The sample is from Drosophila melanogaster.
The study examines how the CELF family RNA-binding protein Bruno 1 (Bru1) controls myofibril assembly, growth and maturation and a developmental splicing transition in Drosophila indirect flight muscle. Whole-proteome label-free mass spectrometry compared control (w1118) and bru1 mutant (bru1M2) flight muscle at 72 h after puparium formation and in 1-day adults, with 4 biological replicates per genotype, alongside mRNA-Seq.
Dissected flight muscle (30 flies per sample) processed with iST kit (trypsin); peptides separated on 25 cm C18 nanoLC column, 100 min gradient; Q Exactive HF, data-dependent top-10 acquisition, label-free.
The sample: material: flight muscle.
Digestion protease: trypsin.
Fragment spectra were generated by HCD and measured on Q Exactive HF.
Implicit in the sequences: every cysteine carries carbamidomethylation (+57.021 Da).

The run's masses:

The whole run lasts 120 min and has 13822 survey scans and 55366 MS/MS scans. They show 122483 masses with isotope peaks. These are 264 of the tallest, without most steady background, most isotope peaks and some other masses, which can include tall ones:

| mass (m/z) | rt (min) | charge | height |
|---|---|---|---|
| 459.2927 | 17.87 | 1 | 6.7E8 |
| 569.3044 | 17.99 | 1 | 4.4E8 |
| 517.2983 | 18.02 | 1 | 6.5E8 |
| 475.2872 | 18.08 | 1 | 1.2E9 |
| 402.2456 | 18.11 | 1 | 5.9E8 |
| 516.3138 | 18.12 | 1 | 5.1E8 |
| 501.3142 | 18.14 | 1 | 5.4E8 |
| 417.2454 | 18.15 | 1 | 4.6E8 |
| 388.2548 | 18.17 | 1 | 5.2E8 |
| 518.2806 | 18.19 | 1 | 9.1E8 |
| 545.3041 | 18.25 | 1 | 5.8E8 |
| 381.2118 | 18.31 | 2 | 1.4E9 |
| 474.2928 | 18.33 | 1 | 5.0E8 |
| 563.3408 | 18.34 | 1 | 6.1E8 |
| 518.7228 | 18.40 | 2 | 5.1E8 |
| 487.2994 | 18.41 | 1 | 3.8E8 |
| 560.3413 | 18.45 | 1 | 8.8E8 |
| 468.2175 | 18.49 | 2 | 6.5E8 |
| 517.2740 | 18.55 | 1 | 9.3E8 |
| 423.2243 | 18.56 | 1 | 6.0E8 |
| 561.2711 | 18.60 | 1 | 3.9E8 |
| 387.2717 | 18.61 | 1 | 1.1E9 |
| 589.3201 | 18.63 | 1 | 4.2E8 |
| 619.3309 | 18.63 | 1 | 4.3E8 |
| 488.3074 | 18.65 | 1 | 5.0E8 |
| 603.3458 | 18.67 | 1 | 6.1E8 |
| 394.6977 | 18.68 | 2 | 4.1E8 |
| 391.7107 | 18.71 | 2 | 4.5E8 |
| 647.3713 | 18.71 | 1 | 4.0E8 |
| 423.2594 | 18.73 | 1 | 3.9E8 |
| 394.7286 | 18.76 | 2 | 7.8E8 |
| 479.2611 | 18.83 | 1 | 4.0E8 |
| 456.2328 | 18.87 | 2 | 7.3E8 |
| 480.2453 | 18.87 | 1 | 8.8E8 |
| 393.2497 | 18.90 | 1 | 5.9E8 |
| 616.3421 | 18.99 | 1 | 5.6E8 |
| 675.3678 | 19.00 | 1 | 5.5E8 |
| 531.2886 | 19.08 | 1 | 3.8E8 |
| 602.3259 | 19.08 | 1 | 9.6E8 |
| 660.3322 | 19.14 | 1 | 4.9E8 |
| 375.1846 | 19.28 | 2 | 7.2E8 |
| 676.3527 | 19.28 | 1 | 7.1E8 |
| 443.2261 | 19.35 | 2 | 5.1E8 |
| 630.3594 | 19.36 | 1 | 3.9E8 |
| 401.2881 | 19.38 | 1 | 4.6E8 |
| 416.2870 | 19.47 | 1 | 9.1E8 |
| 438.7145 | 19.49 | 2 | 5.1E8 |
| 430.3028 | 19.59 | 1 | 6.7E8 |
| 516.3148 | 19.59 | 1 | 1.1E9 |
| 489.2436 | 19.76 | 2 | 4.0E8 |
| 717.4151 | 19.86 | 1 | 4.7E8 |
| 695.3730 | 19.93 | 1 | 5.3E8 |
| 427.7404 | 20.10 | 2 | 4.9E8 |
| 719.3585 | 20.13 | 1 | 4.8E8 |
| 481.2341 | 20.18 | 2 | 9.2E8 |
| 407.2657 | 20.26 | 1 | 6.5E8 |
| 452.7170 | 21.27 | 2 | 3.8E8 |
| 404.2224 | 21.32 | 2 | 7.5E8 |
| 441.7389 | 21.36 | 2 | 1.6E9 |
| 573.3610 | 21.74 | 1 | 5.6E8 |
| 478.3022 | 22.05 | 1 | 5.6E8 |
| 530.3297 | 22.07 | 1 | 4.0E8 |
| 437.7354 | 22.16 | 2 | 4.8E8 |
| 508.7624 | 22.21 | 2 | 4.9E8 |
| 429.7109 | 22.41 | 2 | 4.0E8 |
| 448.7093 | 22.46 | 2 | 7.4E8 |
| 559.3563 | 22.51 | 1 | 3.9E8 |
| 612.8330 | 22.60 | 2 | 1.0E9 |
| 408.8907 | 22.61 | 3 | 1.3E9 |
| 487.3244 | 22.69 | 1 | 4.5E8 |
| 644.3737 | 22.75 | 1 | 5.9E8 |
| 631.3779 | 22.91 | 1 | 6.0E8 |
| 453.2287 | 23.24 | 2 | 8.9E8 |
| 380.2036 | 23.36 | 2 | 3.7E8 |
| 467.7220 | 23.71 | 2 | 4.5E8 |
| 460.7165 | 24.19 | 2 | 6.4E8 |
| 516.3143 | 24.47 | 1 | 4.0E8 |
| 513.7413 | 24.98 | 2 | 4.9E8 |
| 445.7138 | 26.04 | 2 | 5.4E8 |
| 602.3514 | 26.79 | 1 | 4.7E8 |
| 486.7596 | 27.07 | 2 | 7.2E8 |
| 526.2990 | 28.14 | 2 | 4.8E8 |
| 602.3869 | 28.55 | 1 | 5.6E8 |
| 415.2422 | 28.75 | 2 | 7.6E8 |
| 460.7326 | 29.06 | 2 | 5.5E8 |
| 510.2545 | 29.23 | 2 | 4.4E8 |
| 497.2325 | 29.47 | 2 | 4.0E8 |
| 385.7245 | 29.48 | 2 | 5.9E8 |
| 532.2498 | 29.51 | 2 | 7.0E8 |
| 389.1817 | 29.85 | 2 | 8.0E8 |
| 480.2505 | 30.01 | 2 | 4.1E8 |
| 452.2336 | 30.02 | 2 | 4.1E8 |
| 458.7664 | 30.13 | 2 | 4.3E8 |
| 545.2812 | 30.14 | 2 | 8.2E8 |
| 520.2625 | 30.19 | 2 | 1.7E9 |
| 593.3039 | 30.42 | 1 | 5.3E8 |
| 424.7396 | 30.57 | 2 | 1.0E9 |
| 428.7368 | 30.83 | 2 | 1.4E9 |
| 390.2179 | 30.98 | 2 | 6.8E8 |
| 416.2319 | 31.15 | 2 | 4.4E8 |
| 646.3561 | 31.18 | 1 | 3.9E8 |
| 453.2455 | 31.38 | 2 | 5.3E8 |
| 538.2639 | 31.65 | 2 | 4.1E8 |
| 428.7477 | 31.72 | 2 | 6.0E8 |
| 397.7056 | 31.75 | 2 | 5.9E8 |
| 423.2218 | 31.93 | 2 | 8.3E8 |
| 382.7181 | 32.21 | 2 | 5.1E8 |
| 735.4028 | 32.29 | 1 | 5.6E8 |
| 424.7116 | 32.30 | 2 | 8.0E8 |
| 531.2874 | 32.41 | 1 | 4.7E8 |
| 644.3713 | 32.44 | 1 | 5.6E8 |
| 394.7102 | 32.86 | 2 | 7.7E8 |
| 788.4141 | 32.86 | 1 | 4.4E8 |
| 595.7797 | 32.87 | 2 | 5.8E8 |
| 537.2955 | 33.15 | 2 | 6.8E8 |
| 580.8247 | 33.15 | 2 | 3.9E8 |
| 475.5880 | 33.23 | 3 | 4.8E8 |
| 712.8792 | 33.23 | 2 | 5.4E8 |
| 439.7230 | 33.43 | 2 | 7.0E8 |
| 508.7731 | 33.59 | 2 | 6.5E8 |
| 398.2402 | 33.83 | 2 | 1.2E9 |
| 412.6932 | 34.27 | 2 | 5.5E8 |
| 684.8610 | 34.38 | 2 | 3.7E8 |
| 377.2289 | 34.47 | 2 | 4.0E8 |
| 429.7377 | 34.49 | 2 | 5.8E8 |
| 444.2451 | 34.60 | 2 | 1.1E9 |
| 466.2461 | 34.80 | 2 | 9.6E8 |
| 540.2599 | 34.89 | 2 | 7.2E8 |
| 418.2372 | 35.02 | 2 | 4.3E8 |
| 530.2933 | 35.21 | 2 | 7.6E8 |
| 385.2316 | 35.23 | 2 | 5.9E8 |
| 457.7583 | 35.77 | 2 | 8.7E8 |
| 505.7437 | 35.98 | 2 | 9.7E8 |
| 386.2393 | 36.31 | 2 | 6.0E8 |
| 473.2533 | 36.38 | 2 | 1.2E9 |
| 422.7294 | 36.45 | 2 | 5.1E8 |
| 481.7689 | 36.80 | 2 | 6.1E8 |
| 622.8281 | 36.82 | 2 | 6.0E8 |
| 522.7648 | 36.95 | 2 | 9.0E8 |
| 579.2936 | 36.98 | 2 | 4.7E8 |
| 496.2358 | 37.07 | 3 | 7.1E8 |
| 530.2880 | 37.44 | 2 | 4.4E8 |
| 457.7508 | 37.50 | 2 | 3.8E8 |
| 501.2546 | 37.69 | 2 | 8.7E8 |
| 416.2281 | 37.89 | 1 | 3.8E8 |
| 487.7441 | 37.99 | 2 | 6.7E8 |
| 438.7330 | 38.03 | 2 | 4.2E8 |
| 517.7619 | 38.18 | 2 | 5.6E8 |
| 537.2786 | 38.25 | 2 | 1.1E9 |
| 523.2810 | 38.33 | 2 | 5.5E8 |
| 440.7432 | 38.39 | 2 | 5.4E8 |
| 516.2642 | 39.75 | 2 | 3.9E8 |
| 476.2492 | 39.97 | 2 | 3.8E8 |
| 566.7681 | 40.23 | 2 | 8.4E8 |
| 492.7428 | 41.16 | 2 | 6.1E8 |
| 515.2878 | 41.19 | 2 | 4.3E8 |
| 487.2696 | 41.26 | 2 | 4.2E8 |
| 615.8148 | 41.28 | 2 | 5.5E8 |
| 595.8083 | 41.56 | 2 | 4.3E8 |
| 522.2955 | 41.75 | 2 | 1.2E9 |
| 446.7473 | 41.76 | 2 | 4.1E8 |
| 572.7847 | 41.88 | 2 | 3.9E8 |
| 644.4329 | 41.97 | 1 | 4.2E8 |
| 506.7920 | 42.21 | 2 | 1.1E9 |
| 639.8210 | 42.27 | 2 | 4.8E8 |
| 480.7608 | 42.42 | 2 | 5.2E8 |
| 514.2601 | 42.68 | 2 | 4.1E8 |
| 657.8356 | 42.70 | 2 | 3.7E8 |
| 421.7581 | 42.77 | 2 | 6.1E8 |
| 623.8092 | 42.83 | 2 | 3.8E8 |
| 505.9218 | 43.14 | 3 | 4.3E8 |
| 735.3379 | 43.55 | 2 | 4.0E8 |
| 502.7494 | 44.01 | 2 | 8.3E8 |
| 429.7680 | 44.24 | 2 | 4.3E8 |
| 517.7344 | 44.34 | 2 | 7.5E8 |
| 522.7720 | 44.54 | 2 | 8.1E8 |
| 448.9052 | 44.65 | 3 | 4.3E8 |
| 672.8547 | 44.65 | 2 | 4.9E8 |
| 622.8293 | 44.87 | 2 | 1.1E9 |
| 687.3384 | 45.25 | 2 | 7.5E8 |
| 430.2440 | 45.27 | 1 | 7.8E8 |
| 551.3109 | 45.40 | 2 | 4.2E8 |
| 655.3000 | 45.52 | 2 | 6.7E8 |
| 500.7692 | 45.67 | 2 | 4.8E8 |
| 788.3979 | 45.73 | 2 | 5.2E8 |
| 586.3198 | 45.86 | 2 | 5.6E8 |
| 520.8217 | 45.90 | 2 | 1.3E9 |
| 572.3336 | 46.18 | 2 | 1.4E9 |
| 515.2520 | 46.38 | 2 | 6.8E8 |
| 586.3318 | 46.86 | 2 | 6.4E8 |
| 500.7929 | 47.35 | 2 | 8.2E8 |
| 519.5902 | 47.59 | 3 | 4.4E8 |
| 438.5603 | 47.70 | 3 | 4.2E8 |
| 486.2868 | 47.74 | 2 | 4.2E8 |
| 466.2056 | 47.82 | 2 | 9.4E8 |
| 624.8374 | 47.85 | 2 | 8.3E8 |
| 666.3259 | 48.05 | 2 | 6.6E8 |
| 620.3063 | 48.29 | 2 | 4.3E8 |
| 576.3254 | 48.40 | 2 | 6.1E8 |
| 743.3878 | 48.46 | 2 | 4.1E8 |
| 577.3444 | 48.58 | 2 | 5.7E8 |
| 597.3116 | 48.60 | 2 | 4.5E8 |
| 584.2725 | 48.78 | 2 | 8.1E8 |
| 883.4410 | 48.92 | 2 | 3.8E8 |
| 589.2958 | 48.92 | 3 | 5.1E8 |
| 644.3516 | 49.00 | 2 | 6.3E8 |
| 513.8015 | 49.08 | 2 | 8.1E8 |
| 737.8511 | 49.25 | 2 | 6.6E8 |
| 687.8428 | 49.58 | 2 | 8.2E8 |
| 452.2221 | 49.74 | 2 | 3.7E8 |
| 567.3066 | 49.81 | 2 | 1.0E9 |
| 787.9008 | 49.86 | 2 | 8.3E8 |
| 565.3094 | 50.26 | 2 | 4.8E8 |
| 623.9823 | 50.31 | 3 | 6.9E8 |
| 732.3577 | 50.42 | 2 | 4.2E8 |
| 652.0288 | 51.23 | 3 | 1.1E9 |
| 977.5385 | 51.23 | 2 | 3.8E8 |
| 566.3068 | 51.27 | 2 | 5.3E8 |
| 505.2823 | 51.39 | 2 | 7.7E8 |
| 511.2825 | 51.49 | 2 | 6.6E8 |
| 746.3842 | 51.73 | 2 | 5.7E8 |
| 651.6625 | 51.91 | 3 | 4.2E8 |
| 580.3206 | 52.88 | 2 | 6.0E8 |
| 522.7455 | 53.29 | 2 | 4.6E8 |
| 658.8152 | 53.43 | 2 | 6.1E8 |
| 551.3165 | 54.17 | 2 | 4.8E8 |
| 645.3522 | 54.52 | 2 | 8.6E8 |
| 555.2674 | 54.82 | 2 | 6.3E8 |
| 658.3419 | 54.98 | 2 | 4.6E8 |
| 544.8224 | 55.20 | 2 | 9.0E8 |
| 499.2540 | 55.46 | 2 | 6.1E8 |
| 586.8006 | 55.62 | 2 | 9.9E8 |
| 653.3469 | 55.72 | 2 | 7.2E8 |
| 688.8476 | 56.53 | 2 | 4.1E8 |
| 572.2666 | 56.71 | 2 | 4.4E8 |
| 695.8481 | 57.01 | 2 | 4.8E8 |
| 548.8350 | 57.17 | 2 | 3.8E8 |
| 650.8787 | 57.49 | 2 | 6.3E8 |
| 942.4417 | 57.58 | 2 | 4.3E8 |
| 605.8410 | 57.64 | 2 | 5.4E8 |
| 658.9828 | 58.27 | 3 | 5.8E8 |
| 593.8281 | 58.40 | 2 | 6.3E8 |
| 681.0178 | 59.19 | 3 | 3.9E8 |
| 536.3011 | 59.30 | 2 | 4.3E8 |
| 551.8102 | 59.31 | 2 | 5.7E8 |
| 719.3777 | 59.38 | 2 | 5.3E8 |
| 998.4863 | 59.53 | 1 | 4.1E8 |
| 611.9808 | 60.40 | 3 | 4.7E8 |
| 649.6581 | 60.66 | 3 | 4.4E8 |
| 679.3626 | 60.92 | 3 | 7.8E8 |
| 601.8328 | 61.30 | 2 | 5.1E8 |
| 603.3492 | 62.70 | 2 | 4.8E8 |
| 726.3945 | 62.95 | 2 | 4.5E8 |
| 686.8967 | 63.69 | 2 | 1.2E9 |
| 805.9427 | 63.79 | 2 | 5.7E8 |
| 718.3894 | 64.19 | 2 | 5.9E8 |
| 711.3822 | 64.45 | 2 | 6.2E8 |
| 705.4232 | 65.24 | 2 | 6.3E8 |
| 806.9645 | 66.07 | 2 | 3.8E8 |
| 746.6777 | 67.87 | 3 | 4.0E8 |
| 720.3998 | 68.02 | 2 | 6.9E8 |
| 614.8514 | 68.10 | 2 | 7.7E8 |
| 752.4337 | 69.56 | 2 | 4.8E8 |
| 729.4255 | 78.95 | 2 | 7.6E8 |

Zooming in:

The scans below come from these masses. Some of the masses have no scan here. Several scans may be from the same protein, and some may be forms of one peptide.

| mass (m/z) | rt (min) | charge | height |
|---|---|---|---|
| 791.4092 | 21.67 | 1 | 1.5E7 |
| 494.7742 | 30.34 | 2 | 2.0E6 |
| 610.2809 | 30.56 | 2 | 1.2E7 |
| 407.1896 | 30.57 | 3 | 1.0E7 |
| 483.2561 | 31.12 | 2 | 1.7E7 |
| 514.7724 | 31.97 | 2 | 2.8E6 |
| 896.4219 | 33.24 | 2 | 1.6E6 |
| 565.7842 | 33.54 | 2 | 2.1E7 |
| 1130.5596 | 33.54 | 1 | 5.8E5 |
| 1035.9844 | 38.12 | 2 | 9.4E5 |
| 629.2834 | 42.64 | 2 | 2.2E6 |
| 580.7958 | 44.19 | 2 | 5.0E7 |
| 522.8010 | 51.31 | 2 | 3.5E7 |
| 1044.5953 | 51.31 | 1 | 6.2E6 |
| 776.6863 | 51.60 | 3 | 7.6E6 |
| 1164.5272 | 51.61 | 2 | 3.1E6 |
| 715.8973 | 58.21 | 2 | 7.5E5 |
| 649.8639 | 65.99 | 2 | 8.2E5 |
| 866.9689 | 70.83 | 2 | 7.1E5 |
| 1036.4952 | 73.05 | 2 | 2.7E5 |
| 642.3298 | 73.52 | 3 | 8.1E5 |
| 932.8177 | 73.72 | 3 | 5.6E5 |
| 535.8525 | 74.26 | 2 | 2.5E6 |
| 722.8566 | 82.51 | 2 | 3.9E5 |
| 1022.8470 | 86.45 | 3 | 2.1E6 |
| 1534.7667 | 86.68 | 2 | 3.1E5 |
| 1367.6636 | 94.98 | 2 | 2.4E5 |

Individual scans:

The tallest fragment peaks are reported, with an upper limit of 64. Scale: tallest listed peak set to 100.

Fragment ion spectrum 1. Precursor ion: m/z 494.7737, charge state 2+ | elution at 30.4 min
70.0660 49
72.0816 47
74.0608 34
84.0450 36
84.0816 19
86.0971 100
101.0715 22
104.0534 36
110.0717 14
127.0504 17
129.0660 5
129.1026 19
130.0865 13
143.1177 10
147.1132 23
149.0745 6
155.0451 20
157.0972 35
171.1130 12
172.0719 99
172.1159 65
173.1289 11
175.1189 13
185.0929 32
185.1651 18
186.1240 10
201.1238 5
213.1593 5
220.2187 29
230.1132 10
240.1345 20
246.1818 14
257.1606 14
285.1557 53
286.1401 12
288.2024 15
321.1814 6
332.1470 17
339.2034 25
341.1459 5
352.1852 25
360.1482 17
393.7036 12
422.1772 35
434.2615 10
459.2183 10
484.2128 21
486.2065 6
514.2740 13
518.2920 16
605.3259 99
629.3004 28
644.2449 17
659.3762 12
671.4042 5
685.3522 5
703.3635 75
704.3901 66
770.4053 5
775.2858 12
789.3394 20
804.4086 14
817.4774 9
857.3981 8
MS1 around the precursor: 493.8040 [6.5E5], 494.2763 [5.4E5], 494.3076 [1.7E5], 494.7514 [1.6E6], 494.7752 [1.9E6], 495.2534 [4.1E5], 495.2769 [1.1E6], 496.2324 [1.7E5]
ID: GNLVSSGQVK
Assignment confidence: confident, 99%
Source protein: Isoleucine--tRNA ligase, cytoplasmic (IleRS, Q8MSW0)
Interpreted peaks:
m/z 72.0816: V immonium
m/z 84.0450: Q-NH3 immonium
m/z 84.0816: K-NH3 immonium
m/z 86.0971: L/I immonium
m/z 101.0715: Q immonium
m/z 129.1026: y1-H2O
m/z 130.0865: y1-NH3
m/z 147.1132: y1
m/z 155.0451: b2-NH3
m/z 172.0719: b2
m/z 246.1818: y2
m/z 257.1606: a3
m/z 285.1557: b3
m/z 518.2920: y5
m/z 605.3259: y6
m/z 704.3901: y7
m/z 817.4774: y8
Likely co-fragmented peptide: SPTPGDLSSK/2 at m/z 494.75, with b2 185.0929, b3 286.1401, y4 434.2615, y7 703.3635, y8 804.4086

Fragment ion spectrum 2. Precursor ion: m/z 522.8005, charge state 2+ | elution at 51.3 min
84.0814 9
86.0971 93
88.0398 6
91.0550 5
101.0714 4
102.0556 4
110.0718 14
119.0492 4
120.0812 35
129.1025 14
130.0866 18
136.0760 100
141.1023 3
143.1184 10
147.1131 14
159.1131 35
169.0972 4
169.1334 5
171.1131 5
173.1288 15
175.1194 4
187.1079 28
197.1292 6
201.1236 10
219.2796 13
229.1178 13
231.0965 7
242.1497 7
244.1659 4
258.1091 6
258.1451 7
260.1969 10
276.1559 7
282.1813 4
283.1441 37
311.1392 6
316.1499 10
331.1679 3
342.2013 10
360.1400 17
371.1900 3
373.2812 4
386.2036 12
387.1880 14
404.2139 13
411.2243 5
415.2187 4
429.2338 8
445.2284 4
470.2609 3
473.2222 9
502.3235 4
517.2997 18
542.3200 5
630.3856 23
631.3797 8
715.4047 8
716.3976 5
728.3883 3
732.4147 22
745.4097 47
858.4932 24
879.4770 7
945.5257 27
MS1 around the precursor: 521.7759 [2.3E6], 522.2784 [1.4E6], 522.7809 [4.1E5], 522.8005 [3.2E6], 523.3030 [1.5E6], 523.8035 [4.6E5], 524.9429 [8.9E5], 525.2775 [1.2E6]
ID: VSIDLLQEK
Assignment confidence: confident, 99%
Source protein: Probable elongation factor 1-beta (eEF1beta, O96827)
Interpreted peaks:
m/z 84.0814: K-NH3 immonium
m/z 86.0971: L/I immonium
m/z 88.0398: D immonium
m/z 101.0714: Q immonium
m/z 102.0556: E immonium
m/z 129.1025: y1-H2O
m/z 130.0866: y1-NH3
m/z 147.1131: y1
m/z 159.1131: a2
m/z 169.0972: b2-H2O
m/z 173.1288: int SI-CO
m/z 187.1079: b2
m/z 201.1236: int SI
m/z 229.1178: int ID
m/z 242.1497: int LQ
m/z 258.1091: int QE
m/z 258.1451: y2-H2O
m/z 276.1559: y2
m/z 282.1813: b3-H2O
m/z 316.1499: int SID
m/z 342.2013: int IDL
m/z 371.1900: int LQE
m/z 386.2036: y3-H2O
m/z 387.1880: y3-NH3
m/z 404.2139: y3
m/z 415.2187: b4
m/z 429.2338: int SIDL
m/z 470.2609: int DLLQ
m/z 517.2997: y4
m/z 630.3856: y5
m/z 728.3883: y6-NH3
m/z 745.4097: y6
m/z 858.4932: y7
m/z 945.5257: y8

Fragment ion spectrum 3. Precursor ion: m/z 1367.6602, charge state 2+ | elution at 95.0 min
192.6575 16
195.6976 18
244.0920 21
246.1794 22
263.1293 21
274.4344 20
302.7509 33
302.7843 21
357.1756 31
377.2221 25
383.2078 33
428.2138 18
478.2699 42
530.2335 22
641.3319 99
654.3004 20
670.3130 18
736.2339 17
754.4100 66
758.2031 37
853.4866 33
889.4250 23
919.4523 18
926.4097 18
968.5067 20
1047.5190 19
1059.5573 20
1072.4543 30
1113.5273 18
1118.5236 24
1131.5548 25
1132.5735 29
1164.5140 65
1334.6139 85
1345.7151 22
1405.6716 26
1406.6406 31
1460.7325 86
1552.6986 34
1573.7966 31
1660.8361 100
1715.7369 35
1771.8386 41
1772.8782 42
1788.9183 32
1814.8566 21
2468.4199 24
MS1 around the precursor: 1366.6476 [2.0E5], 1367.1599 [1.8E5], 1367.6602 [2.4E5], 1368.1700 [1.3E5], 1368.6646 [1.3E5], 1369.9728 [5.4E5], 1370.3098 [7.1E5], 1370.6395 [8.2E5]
ID: GELGADQCIQSLDTLYDVLYTMVK via the M+2 peak
Assignment confidence: probable, 95%
Source protein: Isoleucine--tRNA ligase, cytoplasmic (IleRS, Q8MSW0)
Interpreted peaks:
m/z 244.0920: int DQ
m/z 246.1794: y2
m/z 357.1756: b4
m/z 377.2221: y3
m/z 428.2138: b5
m/z 478.2699: y4
m/z 641.3319: y5
m/z 754.4100: y6
m/z 853.4866: y7
m/z 926.4097: b9-H2O
m/z 968.5067: y8
m/z 1072.4543: b10
m/z 1131.5548: y9
m/z 1345.7151: y11
m/z 1460.7325: y12
m/z 1573.7966: y13
m/z 1660.8361: y14
m/z 1788.9183: y15

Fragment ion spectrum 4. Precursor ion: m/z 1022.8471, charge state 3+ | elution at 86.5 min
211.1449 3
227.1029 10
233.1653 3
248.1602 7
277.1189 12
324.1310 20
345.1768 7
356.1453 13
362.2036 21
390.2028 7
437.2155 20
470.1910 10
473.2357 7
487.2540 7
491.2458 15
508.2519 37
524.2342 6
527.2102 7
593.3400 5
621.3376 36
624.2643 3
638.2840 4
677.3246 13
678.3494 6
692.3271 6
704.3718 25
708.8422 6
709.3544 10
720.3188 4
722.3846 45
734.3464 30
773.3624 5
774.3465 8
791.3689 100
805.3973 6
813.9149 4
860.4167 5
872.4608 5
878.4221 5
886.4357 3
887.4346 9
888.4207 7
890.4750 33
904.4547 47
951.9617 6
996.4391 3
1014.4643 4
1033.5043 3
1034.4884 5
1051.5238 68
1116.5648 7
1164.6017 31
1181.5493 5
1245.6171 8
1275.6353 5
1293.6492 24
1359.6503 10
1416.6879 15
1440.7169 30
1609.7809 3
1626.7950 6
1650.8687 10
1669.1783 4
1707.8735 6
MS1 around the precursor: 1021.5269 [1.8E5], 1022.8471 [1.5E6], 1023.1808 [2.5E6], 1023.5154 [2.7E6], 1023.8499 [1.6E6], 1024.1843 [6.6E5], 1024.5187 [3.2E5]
ID: DAHLALTPAPEENGPIFEIFLGGWENTK
Assignment confidence: confident, 99%
Source protein: LD46156p (CG10527, Q8MR08)
Interpreted peaks:
m/z 211.1449: int PI
m/z 227.1029: int PE
m/z 248.1602: y2
m/z 277.1189: int FE
m/z 324.1310: b3
m/z 345.1768: y3-NH3
m/z 356.1453: int PEE
m/z 362.2036: y3
m/z 390.2028: int IFE
m/z 437.2155: b4
m/z 470.1910: int PEEN
m/z 473.2357: y4-H2O
m/z 487.2540: int PIFE
m/z 491.2458: y4
m/z 508.2519: b5
m/z 524.2342: int PAPEE
m/z 527.2102: int PEENG
m/z 593.3400: a6
m/z 621.3376: b6
m/z 624.2643: int PEENGP
m/z 677.3246: y5
m/z 704.3718: b7-H2O
m/z 708.8422: b14^2
m/z 722.3846: b7
m/z 734.3464: y6
m/z 773.3624: y7-H2O
m/z 774.3465: y7-NH3
m/z 791.3689: y7
m/z 805.3973: b16-NH3^2
m/z 813.9149: b16^2
m/z 872.4608: b9-H2O
m/z 886.4357: y8-H2O
m/z 887.4346: b17^2
m/z 890.4750: b9
m/z 904.4547: y8
m/z 951.9617: b18^2
m/z 1033.5043: y9-H2O
m/z 1034.4884: y9-NH3
m/z 1051.5238: y9
m/z 1116.5648: b11
m/z 1164.6017: y10
m/z 1245.6171: b12
m/z 1275.6353: y11-H2O
m/z 1293.6492: y11
m/z 1359.6503: b13
m/z 1416.6879: b14
m/z 1440.7169: y12
m/z 1609.7809: b16-NH3
m/z 1626.7950: b16
m/z 1650.8687: y14
m/z 1707.8735: y15

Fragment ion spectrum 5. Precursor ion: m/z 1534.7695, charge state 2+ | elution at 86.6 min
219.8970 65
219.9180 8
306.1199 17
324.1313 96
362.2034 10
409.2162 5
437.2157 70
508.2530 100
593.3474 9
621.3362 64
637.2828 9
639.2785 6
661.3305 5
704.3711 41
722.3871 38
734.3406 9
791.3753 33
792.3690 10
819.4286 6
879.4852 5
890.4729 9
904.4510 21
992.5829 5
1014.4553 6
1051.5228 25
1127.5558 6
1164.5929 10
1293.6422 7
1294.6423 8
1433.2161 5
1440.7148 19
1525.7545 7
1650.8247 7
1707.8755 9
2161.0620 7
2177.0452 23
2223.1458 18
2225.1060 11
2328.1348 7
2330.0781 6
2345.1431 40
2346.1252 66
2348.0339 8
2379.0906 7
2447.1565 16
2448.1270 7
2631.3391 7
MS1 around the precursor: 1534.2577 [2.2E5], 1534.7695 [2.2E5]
ID: DAHLALTPAPEENGPIFEIFLGGWENTK via the M+2 peak
Assignment confidence: probable, 90%
Also possible: DAHLALTPAPEEN[+0.9840]GPIFEIFLGGWENTK via the M+1 peak (unlikely, 5%)
The 1 Da shift has two readings: isotope or deamidation.
Source protein: LD46156p (CG10527, Q8MR08)
Interpreted peaks (best match):
m/z 306.1199: b3-H2O
m/z 324.1313: b3
m/z 362.2034: y3
m/z 409.2162: a4
m/z 437.2157: b4
m/z 508.2530: b5
m/z 621.3362: b6
m/z 704.3711: b7-H2O
m/z 722.3871: b7
m/z 734.3406: y6
m/z 791.3753: y7
m/z 819.4286: b8
m/z 890.4729: b9
m/z 904.4510: y8
m/z 1051.5228: y9
m/z 1164.5929: y10
m/z 1293.6422: y11
m/z 1294.6423: y11 M+1
m/z 1440.7148: y12
m/z 1650.8247: y14
m/z 1707.8755: y15
m/z 2177.0452: y19
m/z 2328.1348: y21-NH3
m/z 2345.1431: y21

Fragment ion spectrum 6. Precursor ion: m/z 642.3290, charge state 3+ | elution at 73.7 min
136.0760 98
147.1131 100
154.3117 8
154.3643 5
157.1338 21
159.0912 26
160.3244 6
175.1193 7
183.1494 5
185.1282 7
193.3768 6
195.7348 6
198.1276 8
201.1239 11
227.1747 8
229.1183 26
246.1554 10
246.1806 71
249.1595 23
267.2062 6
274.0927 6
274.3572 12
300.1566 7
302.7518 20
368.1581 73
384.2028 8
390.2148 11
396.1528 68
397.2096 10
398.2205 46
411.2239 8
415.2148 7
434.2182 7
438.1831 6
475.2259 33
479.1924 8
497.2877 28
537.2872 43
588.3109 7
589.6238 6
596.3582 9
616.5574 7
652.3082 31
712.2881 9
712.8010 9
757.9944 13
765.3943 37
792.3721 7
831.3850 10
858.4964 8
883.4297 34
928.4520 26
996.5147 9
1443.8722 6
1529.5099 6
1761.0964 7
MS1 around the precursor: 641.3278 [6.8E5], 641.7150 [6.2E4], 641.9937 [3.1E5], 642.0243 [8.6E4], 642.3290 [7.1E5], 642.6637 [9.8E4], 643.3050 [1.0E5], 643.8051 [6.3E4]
ID: no reliable match

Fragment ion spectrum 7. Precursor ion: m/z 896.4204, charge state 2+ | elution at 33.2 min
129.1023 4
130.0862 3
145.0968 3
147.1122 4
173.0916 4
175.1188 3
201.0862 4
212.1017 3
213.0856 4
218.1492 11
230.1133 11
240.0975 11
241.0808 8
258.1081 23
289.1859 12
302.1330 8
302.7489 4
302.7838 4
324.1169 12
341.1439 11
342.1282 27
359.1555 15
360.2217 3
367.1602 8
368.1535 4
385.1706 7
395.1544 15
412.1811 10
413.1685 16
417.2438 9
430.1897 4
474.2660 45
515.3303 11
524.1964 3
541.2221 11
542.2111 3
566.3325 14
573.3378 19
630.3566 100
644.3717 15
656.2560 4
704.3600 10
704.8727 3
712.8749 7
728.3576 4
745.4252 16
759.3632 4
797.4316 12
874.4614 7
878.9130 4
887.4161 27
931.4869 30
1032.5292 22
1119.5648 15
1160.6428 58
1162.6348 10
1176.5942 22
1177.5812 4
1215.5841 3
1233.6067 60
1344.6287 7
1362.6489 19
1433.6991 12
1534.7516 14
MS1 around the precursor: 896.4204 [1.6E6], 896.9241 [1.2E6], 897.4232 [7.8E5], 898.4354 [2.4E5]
ID: QETAEGGSTGETAVGGAAAK
Assignment confidence: confident, 99%
Source protein: FI17861p1 (Dmel\CG16700, Q9VX84)
Interpreted peaks:
m/z 129.1023: y1-H2O
m/z 130.0862: y1-NH3
m/z 145.0968: int TA-CO
m/z 147.1122: y1
m/z 173.0916: int TA
m/z 201.0862: int AE
m/z 218.1492: y2
m/z 230.1133: a2
m/z 240.0975: b2-H2O
m/z 241.0808: b2-NH3
m/z 258.1081: b2
m/z 289.1859: y3
m/z 302.1330: int ETA
m/z 341.1439: b3-H2O
m/z 342.1282: b3-NH3
m/z 359.1555: b3
m/z 360.2217: y4
m/z 412.1811: b4-H2O
m/z 413.1685: b4-NH3
m/z 417.2438: y5
m/z 430.1897: b4
m/z 474.2660: y6
m/z 541.2221: b5-H2O
m/z 542.2111: b5-NH3
m/z 573.3378: y7
m/z 644.3717: y8
m/z 656.2560: b7-NH3
m/z 745.4252: y9
m/z 759.3632: y18-NH3^2
m/z 874.4614: y10
m/z 887.4161: p-H2O^2
m/z 931.4869: y11
m/z 1032.5292: y12
m/z 1119.5648: y13
m/z 1176.5942: y14
m/z 1215.5841: y15-H2O
m/z 1233.6067: y15
m/z 1344.6287: y16-H2O
m/z 1362.6489: y16
m/z 1433.6991: y17
m/z 1534.7516: y18

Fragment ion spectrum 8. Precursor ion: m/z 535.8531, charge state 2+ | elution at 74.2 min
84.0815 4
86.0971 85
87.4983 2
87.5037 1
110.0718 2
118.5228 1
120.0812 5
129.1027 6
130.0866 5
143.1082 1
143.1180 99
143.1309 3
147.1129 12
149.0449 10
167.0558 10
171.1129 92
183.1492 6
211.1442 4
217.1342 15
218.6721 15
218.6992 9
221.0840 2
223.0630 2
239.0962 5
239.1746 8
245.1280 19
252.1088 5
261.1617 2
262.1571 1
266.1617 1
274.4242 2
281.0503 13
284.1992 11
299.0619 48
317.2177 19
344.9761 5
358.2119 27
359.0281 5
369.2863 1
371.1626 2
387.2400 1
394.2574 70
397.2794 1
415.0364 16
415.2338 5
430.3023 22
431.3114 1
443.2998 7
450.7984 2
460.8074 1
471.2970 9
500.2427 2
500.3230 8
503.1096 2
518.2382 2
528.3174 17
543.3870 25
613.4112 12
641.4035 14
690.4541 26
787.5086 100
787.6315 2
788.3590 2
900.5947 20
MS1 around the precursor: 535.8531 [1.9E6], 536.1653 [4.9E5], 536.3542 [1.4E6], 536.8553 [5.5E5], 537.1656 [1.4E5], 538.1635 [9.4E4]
ID: AVLPFLLGLK
Assignment confidence: confident, 99%
Source protein: Osiris 18 (Osi18, Q9VNP0)
Interpreted peaks:
m/z 84.0815: K-NH3 immonium
m/z 86.0971: L/I immonium
m/z 120.0812: F immonium
m/z 129.1027: y1-H2O
m/z 130.0866: y1-NH3
m/z 143.1180: a2
m/z 147.1129: y1
m/z 171.1129: b2
m/z 183.1492: int LP-CO
m/z 211.1442: int LP
m/z 217.1342: int PF-CO
m/z 245.1280: int PF
m/z 261.1617: int FL
m/z 284.1992: b3
m/z 317.2177: y3
m/z 358.2119: int LPF
m/z 394.2574: y7^2
m/z 397.2794: int LLGL
m/z 430.3023: y4
m/z 450.7984: y8^2
m/z 471.2970: int LPFL
m/z 500.3230: a5
m/z 528.3174: b5
m/z 543.3870: y5
m/z 613.4112: a6
m/z 641.4035: b6
m/z 690.4541: y6
m/z 787.5086: y7
m/z 900.5947: y8

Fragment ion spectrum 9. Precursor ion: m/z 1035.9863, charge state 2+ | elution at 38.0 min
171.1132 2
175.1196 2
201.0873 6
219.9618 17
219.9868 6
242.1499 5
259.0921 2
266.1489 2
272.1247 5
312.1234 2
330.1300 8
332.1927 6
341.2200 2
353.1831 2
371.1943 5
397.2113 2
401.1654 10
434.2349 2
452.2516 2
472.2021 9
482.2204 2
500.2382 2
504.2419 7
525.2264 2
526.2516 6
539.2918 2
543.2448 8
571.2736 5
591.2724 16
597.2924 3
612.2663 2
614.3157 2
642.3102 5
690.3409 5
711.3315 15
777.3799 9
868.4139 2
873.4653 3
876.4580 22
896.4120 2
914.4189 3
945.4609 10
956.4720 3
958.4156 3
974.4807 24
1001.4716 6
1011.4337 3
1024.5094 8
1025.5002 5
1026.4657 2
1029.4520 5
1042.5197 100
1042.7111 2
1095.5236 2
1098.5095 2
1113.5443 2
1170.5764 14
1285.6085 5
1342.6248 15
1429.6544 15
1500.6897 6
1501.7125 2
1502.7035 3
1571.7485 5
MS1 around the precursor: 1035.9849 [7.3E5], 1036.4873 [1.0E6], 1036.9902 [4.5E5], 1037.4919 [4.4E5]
ID: VAAEEAASGDGAPPASVSGDGQK
Assignment confidence: confident, 99%
Source protein: peptidylprolyl isomerase (zda, Q7K3D4)
Interpreted peaks:
m/z 171.1132: b2
m/z 201.0873: int AE
m/z 242.1499: b3
m/z 259.0921: int EE
m/z 266.1489: int APP
m/z 272.1247: int AAE
m/z 330.1300: int AEE
m/z 332.1927: y3
m/z 353.1831: b4-H2O
m/z 371.1943: b4
m/z 401.1654: int AAEE
m/z 452.2516: int PPASV
m/z 482.2204: b5-H2O
m/z 500.2382: b5
m/z 504.2419: y5
m/z 571.2736: b6
m/z 591.2724: y6
m/z 614.3157: a7
m/z 642.3102: b7
m/z 690.3409: y7
m/z 711.3315: b8-H2O
m/z 777.3799: y8
m/z 945.4609: y10
m/z 958.4156: b11
m/z 1011.4337: b12-H2O
m/z 1024.5094: y11-H2O
m/z 1025.5002: y11-NH3
m/z 1029.4520: b12
m/z 1042.5197: y11
m/z 1113.5443: y12
m/z 1170.5764: y13
m/z 1285.6085: y14
m/z 1342.6248: y15
m/z 1429.6544: y16
m/z 1500.6897: y17
m/z 1571.7485: y18

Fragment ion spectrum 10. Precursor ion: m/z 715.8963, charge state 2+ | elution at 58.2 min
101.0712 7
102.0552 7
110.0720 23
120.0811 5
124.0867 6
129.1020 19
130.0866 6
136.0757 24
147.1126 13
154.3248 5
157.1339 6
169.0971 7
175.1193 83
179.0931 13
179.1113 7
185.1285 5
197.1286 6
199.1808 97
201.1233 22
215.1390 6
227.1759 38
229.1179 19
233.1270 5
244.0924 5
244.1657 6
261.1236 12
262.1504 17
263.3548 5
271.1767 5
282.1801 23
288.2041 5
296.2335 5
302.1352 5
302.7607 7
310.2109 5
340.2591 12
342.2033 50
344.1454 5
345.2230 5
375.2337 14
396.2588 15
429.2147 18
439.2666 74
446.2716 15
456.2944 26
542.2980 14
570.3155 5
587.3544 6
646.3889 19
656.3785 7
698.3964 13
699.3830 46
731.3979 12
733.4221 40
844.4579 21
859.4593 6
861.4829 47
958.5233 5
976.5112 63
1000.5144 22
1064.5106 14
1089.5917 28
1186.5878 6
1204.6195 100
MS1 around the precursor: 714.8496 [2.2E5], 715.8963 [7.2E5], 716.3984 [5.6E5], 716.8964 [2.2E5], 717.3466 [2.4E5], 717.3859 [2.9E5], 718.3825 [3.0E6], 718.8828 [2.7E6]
ID: LIDLDQSSLALSR
Assignment confidence: confident, 99%
Source protein: Neprilysin-2 (Nep2, A0A0B4K692)
Interpreted peaks:
m/z 101.0712: Q immonium
m/z 157.1339: int LA-CO
m/z 175.1193: y1
m/z 185.1285: int LA
m/z 199.1808: a2
m/z 201.1233: int SL
m/z 227.1759: b2
m/z 229.1179: int ID
m/z 244.0924: int DQ
m/z 262.1504: y2
m/z 342.2033: b3
m/z 344.1454: int DLD
m/z 375.2337: y3
m/z 446.2716: y4
m/z 570.3155: b5
m/z 646.3889: y6
m/z 733.4221: y7
m/z 844.4579: y8-NH3
m/z 861.4829: y8
m/z 976.5112: y9
m/z 1089.5917: y10
m/z 1204.6195: y11

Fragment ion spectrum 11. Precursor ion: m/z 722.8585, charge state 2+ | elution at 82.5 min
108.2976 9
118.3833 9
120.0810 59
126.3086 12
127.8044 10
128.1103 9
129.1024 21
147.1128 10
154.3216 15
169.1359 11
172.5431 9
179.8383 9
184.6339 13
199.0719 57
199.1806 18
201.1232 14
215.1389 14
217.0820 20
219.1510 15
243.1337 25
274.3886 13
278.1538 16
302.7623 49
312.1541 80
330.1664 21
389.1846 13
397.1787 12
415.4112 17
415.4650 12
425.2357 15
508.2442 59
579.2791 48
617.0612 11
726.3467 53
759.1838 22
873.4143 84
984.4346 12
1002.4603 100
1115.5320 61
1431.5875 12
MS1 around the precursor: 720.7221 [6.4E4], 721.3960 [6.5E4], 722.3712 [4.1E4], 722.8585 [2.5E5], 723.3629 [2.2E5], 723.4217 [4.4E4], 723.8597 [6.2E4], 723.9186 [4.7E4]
ID: ESLLEFFATEMK
Assignment confidence: confident, 99%
Source protein: Isoleucine--tRNA ligase, cytoplasmic (IleRS, Q8MSW0)
Interpreted peaks:
m/z 120.0810: F immonium
m/z 129.1024: y1-H2O
m/z 147.1128: y1
m/z 199.0719: b2-H2O
m/z 201.1232: int SL
m/z 215.1389: int LE-CO
m/z 217.0820: b2
m/z 243.1337: int LE
m/z 278.1538: y2
m/z 312.1541: b3-H2O
m/z 330.1664: b3
m/z 389.1846: y3-H2O
m/z 425.2357: b4-H2O
m/z 508.2442: y4
m/z 579.2791: y5
m/z 726.3467: y6
m/z 873.4143: y7
m/z 1002.4603: y8

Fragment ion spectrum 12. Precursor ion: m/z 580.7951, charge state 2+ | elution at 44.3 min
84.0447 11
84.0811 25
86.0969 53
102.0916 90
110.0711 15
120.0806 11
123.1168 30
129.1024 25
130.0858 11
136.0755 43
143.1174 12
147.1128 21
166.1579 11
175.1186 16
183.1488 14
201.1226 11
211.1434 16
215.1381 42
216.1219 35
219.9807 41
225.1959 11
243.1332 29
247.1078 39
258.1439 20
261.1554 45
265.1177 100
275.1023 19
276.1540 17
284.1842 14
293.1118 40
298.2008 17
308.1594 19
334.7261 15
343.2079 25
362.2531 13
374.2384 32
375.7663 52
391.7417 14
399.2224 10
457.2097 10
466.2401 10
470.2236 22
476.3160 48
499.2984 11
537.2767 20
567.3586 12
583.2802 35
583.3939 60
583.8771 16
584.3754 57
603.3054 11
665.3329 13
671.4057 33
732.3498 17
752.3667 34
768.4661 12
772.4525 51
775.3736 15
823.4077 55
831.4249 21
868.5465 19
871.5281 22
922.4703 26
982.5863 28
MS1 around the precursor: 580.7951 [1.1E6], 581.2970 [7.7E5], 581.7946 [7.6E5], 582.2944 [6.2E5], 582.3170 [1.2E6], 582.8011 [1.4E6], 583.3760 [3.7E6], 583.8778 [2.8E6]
ID: not identified

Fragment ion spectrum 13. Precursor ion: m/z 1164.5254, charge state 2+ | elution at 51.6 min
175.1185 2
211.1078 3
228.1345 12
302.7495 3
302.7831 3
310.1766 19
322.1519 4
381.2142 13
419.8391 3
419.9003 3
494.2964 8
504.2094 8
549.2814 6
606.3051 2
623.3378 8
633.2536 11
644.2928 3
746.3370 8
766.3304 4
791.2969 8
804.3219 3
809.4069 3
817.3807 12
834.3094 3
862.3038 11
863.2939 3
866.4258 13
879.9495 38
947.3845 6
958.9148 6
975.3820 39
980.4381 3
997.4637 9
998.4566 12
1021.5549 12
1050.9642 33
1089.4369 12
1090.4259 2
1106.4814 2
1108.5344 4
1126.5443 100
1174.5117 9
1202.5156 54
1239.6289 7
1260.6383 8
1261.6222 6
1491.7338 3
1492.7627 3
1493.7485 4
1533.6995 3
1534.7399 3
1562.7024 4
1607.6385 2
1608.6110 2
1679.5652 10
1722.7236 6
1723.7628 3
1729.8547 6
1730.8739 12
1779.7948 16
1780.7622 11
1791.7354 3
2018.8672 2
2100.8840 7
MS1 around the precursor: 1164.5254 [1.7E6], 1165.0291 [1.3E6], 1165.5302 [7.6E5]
ID: VQPSHGCCYIPYGGEELAYK
Assignment confidence: confident, 99%
Source protein: LD46156p (CG10527, Q8MR08)
Interpreted peaks:
m/z 211.1078: b2-NH3
m/z 228.1345: b2
m/z 310.1766: y2
m/z 322.1519: int PSH
m/z 381.2142: y3
m/z 494.2964: y4
m/z 504.2094: int PYGGE
m/z 549.2814: b5
m/z 606.3051: b6
m/z 623.3378: y5
m/z 633.2536: int PYGGEE
m/z 766.3304: b7
m/z 809.4069: y7
m/z 866.4258: y8
m/z 958.9148: y16^2
m/z 1050.9642: y18^2
m/z 1089.4369: b9
m/z 1106.4814: y19-NH3^2
m/z 1108.5344: y10-H2O
m/z 1126.5443: y10
m/z 1174.5117: a10
m/z 1202.5156: b10
m/z 1239.6289: y11
m/z 1562.7024: y13
m/z 1722.7236: y14
m/z 1779.7948: y15
m/z 2018.8672: b18
m/z 2100.8840: y18

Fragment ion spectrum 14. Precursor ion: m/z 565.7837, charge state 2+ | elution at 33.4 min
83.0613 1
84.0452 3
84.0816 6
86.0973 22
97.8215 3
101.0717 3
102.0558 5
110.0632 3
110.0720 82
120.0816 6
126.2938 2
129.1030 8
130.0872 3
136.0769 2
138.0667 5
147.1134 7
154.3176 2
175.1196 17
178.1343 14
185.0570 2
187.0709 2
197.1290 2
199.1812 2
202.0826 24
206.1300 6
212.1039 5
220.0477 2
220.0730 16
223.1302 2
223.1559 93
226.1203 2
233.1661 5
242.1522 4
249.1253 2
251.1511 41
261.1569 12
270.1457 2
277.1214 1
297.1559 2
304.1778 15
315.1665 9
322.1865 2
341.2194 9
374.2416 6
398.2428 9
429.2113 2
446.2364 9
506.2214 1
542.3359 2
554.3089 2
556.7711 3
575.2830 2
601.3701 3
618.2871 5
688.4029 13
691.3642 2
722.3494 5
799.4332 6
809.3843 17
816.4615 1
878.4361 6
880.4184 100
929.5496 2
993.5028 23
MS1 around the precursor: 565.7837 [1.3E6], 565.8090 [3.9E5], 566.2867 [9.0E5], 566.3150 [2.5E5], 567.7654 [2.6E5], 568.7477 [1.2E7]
ID: HIASFEAAER
Assignment confidence: confident, 99%
Source protein: Probable elongation factor 1-beta (eEF1beta, O96827)
Interpreted peaks:
m/z 84.0452: E-H2O immonium
m/z 86.0973: L/I immonium
m/z 102.0558: E immonium
m/z 110.0720: H immonium
m/z 120.0816: F immonium
m/z 175.1196: y1
m/z 223.1559: a2
m/z 249.1253: int FE-CO
m/z 251.1511: b2
m/z 277.1214: int FE
m/z 304.1778: b3-H2O
m/z 322.1865: b3
m/z 429.2113: y4-NH3
m/z 446.2364: y4
m/z 575.2830: y5
m/z 722.3494: y6
m/z 809.3843: y7
m/z 880.4184: y8
m/z 993.5028: y9

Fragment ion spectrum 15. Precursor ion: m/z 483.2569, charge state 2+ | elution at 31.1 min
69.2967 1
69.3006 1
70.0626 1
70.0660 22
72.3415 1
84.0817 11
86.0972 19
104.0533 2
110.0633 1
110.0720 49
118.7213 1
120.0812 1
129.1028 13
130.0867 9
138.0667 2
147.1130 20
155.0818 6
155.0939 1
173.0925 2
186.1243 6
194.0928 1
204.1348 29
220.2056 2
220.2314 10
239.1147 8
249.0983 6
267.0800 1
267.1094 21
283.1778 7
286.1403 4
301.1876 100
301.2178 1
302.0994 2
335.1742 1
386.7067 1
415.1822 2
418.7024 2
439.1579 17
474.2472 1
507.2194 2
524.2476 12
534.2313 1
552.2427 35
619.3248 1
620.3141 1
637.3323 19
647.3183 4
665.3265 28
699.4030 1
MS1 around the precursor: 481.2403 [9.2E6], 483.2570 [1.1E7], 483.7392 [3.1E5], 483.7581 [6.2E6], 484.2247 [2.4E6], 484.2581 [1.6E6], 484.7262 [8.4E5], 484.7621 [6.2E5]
ID: HEGDLIPGK
Assignment confidence: confident, 99%
Source protein: LD46156p (CG10527, Q8MR08)
Interpreted peaks:
m/z 70.0660: P immonium
m/z 84.0817: K-NH3 immonium
m/z 86.0972: L/I immonium
m/z 110.0720: H immonium
m/z 129.1028: y1-H2O
m/z 130.0867: y1-NH3
m/z 147.1130: y1
m/z 155.0818: int PG
m/z 186.1243: y2-H2O
m/z 204.1348: y2
m/z 239.1147: a2
m/z 249.0983: b2-H2O
m/z 267.1094: b2
m/z 283.1778: y3-H2O
m/z 286.1403: int GDL
m/z 301.1876: y3
m/z 302.0994: int EGD
m/z 415.1822: int EGDL
m/z 439.1579: b4
m/z 474.2472: p-H2O^2
m/z 524.2476: a5
m/z 534.2313: b5-H2O
m/z 552.2427: b5
m/z 637.3323: a6
m/z 647.3183: b6-H2O
m/z 665.3265: b6
m/z 699.4030: y7

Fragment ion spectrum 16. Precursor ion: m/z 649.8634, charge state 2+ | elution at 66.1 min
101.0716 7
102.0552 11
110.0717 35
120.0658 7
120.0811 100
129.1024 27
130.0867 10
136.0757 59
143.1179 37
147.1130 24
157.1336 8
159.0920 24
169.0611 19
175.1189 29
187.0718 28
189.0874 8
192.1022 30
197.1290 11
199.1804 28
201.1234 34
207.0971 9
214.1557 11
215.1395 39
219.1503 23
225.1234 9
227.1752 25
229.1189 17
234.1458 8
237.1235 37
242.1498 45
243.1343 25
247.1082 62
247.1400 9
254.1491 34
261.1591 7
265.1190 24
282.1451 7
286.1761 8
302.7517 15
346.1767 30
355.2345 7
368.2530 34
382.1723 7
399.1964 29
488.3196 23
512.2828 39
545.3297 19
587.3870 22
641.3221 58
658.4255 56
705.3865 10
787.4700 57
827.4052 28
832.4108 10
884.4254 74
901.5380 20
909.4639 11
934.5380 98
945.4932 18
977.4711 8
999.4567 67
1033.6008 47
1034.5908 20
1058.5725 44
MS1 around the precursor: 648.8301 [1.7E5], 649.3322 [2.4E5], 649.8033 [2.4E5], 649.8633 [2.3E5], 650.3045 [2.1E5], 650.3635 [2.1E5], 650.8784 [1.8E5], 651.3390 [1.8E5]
ID: no reliable match

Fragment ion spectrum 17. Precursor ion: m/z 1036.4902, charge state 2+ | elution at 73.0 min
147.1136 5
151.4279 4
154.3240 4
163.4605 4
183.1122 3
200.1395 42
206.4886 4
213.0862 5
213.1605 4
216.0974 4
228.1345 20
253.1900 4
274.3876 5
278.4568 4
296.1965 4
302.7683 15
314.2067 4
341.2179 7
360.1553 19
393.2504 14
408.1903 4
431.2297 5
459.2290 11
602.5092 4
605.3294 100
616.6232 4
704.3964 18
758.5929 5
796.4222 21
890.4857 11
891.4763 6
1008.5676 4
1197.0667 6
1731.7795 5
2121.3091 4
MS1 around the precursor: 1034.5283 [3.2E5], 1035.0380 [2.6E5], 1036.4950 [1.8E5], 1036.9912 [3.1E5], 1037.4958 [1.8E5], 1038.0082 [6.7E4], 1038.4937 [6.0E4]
ID: NLLDCSSQTYWVPDFVK
Assignment confidence: probable, 90%
Source protein: Isoleucine--tRNA ligase, cytoplasmic (IleRS, Q8MSW0)
Interpreted peaks:
m/z 147.1136: y1
m/z 200.1395: a2
m/z 213.0862: int PD
m/z 216.0974: int SQ
m/z 228.1345: b2
m/z 341.2179: b3
m/z 360.1553: int PDF
m/z 393.2504: y3
m/z 605.3294: y5
m/z 704.3964: y6
m/z 890.4857: y7
m/z 1731.7795: y14

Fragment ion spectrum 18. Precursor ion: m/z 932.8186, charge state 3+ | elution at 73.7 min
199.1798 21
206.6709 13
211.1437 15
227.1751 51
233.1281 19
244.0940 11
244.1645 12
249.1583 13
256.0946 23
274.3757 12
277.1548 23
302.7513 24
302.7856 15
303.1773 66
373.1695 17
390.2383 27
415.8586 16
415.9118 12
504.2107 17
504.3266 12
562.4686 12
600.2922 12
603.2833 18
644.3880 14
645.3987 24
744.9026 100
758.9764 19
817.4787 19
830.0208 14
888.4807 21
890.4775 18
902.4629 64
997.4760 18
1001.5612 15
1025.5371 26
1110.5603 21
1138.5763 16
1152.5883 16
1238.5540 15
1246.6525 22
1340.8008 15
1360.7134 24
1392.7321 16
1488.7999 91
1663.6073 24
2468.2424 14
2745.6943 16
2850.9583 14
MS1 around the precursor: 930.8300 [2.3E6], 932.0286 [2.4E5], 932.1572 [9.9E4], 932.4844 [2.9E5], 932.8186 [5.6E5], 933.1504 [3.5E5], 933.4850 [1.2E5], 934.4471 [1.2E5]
ID: DTGVMVILYPSMPPALLHNSQLDQR via the M+1 peak
Assignment confidence: probable, 90%
Source protein: polyribonucleotide nucleotidyltransferase (PNPase, Q5U1D1)
Interpreted peaks:
m/z 199.1798: int IL-CO
m/z 227.1751: int IL
m/z 244.0940: int DQ
m/z 249.1583: int LY-CO
m/z 256.0946: b3-H2O
m/z 277.1548: int LY
m/z 303.1773: y2
m/z 373.1695: b4
m/z 390.2383: int ILY
m/z 504.2107: b5
m/z 603.2833: b6
m/z 744.9026: y13^2
m/z 902.4629: y16^2
m/z 997.4760: y8
m/z 1025.5371: b19^2
m/z 1110.5603: y9
m/z 1488.7999: y13

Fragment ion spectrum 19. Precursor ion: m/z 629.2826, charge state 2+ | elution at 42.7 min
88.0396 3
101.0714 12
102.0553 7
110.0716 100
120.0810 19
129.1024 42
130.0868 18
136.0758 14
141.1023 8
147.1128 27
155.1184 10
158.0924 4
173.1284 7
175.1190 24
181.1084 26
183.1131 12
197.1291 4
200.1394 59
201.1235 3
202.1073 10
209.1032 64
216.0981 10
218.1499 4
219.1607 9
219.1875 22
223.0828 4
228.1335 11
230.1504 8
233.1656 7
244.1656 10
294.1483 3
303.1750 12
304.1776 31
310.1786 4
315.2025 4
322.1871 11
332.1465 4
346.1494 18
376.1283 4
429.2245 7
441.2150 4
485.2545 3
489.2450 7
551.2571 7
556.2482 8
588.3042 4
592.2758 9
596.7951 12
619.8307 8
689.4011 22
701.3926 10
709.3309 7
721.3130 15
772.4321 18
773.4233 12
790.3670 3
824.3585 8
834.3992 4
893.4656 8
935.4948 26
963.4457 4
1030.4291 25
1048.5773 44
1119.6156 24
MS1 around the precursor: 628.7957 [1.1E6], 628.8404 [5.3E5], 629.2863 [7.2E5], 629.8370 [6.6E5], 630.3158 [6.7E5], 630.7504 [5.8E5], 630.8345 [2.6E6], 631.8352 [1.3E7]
ID: NISCQVDMYK
Assignment confidence: likely, 70%
Also possible: none of these (unlikely, 30%)
Source protein: polyribonucleotide nucleotidyltransferase (PNPase, Q5U1D1), if the peptide is right
Interpreted peaks:
m/z 88.0396: D immonium
m/z 101.0714: Q immonium
m/z 129.1024: y1-H2O
m/z 130.0868: y1-NH3
m/z 136.0758: Y immonium
m/z 147.1128: y1
m/z 200.1394: a2
m/z 228.1335: b2
m/z 310.1786: y2
m/z 441.2150: y3
m/z 556.2482: y4
m/z 1030.4291: y8

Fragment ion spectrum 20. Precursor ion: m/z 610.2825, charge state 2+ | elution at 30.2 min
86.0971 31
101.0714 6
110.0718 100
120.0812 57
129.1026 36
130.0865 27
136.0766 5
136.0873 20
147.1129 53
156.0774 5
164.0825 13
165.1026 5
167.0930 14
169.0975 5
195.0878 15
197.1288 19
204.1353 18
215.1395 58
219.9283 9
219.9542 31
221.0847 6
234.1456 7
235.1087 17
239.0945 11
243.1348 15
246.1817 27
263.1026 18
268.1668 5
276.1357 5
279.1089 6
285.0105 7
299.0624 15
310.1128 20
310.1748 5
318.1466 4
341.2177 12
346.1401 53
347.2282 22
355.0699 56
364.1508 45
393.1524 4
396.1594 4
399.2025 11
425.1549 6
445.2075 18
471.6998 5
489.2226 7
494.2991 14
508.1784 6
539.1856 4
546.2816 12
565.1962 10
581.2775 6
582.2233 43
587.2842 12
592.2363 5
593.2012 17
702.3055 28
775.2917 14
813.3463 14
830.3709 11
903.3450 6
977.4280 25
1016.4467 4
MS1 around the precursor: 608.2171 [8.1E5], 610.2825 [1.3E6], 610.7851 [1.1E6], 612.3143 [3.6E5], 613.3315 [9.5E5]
ID: EIFQDSTHDK
Assignment confidence: confident, 99%
Source protein: polyribonucleotide nucleotidyltransferase (PNPase, Q5U1D1)
Interpreted peaks:
m/z 86.0971: L/I immonium
m/z 101.0714: Q immonium
m/z 110.0718: H immonium
m/z 120.0812: F immonium
m/z 129.1026: y1-H2O
m/z 130.0865: y1-NH3
m/z 147.1129: y1
m/z 215.1395: a2
m/z 243.1348: b2
m/z 399.2025: y3
m/z 489.2226: y8^2
m/z 587.2842: y5
m/z 702.3055: y6
m/z 813.3463: y7-NH3
m/z 830.3709: y7
m/z 977.4280: y8

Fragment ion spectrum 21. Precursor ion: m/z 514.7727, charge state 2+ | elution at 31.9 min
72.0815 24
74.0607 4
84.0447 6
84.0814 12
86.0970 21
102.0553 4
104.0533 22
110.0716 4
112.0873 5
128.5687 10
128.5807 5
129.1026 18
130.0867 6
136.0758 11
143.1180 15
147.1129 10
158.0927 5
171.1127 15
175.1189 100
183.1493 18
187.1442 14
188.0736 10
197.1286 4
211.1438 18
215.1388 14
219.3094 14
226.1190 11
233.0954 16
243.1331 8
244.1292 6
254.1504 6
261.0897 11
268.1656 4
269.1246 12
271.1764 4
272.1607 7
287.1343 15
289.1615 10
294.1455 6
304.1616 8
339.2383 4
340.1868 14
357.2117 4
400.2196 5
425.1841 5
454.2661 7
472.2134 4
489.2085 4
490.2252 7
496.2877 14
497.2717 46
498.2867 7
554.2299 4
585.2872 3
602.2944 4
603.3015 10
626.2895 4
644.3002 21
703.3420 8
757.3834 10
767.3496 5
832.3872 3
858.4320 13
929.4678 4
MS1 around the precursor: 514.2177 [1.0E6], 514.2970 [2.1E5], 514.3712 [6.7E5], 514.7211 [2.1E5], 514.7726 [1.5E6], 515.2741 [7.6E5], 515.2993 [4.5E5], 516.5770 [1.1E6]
ID: VATLEPENR
Assignment confidence: confident, 99%
Source protein: peptidylprolyl isomerase (zda, Q7K3D4)
Interpreted peaks:
m/z 72.0815: V immonium
m/z 74.0607: T immonium
m/z 84.0447: E-H2O immonium
m/z 86.0970: L/I immonium
m/z 102.0553: E immonium
m/z 112.0873: R-NH3 immonium
m/z 143.1180: a2
m/z 158.0927: y1-NH3
m/z 171.1127: b2
m/z 175.1189: y1
m/z 254.1504: b3-H2O
m/z 272.1607: b3
m/z 289.1615: y2
m/z 340.1868: int LEP
m/z 626.2895: y5-H2O
m/z 644.3002: y5
m/z 757.3834: y6
m/z 858.4320: y7
m/z 929.4678: y8

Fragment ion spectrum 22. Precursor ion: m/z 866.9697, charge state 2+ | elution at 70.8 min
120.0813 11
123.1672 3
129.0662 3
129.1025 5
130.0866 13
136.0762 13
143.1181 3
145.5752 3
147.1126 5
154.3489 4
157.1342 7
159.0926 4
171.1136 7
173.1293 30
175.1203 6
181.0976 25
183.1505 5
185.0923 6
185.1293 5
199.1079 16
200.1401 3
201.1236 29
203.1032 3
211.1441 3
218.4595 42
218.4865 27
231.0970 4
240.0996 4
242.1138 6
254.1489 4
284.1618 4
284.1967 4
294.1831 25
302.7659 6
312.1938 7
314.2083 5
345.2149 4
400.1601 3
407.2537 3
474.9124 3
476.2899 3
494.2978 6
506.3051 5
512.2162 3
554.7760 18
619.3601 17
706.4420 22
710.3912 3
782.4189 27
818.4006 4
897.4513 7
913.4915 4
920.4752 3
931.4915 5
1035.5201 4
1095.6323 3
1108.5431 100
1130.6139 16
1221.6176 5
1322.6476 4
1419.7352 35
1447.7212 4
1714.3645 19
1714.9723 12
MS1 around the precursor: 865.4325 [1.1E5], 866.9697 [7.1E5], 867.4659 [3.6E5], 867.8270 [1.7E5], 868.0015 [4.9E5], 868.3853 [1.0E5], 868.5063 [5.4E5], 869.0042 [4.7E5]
ID: SLLPTLPNDYPFTVR
Assignment confidence: confident, 99%
Source protein: polyribonucleotide nucleotidyltransferase (PNPase, Q5U1D1)
Interpreted peaks:
m/z 120.0813: F immonium
m/z 136.0762: Y immonium
m/z 171.1136: int PT-CO
m/z 173.1293: a2
m/z 175.1203: y1
m/z 181.0976: int PT-H2O
m/z 183.1505: int LP-CO
m/z 199.1079: int PT
m/z 201.1236: b2
m/z 211.1441: int LP
m/z 294.1831: int LPT-H2O
m/z 312.1938: int LPT
m/z 314.2083: b3
m/z 494.2978: b5-H2O
m/z 554.7760: y9^2
m/z 619.3601: y5
m/z 782.4189: y6
m/z 897.4513: y7
m/z 1108.5431: y9
m/z 1221.6176: y10
m/z 1419.7352: y12

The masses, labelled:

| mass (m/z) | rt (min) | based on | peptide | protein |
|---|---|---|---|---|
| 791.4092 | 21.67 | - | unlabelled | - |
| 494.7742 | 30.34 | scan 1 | GNLVSSGQVK | IleRS |
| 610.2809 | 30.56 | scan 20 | EIFQDSTHDK | PNPase |
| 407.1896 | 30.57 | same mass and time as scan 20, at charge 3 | EIFQDSTHDK | PNPase |
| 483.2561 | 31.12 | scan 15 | HEGDLIPGK | LD46156p (Q8MR08) |
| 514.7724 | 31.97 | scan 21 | VATLEPENR | zda |
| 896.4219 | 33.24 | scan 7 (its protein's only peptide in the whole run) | QETAEGGSTGETAVGGAAAK | FI17861p1 (Q9VX84) (rests on one peptide) |
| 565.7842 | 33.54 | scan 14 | HIASFEAAER | eEF1beta |
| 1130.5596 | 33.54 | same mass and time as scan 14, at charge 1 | HIASFEAAER | eEF1beta |
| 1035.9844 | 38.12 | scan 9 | VAAEEAASGDGAPPASVSGDGQK | zda |
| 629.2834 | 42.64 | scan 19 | NISCQVDMYK (uncertain) | PNPase, if the peptide is right |
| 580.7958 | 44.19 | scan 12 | unlabelled | - |
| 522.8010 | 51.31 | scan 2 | VSIDLLQEK | eEF1beta |
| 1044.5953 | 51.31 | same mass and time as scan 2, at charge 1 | VSIDLLQEK | eEF1beta |
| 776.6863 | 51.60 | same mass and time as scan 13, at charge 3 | VQPSHGCCYIPYGGEELAYK | LD46156p (Q8MR08) |
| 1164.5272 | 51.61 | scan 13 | VQPSHGCCYIPYGGEELAYK | LD46156p (Q8MR08) |
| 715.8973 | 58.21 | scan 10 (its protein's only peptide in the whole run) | LIDLDQSSLALSR | Nep2 (rests on one peptide) |
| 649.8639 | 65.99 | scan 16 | unlabelled | - |
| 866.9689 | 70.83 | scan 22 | SLLPTLPNDYPFTVR | PNPase |
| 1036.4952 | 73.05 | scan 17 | NLLDCSSQTYWVPDFVK | IleRS |
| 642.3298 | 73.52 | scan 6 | unlabelled | - |
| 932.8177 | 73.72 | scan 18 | DTGVMVILYPSMPPALLHNSQLDQR via the M+1 peak | PNPase |
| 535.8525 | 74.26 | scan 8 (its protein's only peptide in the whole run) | AVLPFLLGLK | Osi18 (rests on one peptide) |
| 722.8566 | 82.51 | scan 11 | ESLLEFFATEMK | IleRS |
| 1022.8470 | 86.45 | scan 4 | DAHLALTPAPEENGPIFEIFLGGWENTK | LD46156p (Q8MR08) |
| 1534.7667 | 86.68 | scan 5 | DAHLALTPAPEENGPIFEIFLGGWENTK via the M+2 peak | LD46156p (Q8MR08) |
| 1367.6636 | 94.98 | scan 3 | GELGADQCIQSLDTLYDVLYTMVK via the M+2 peak | IleRS |

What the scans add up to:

- Scans 1, 3, 11 and 17: 4 peptides of Isoleucine--tRNA ligase, cytoplasmic (IleRS, Q8MSW0). These scans cover residues 394-403, 434-450, 717-728 and 760-783 of its 1229 residues.
- Scans 2 and 14: 2 peptides of Probable elongation factor 1-beta (eEF1beta, O96827). These scans cover residues 58-67 and 195-203 of its 222 residues.
- Scans 4, 5, 13 and 15: 3 peptides of LD46156p (CG10527, Q8MR08). These scans cover residues 44-71, 201-209 and 281-300 of its 308 residues.
- Scans 9 and 21: 2 peptides of peptidylprolyl isomerase (zda, Q7K3D4). These scans cover residues 26-48 and 313-321 of its 397 residues.
- Scans 18, 20 and 22: 3 peptides of polyribonucleotide nucleotidyltransferase (PNPase, Q5U1D1). These scans cover residues 294-303, 455-469 and 690-714 of its 771 residues. Scan 19 may belong here too.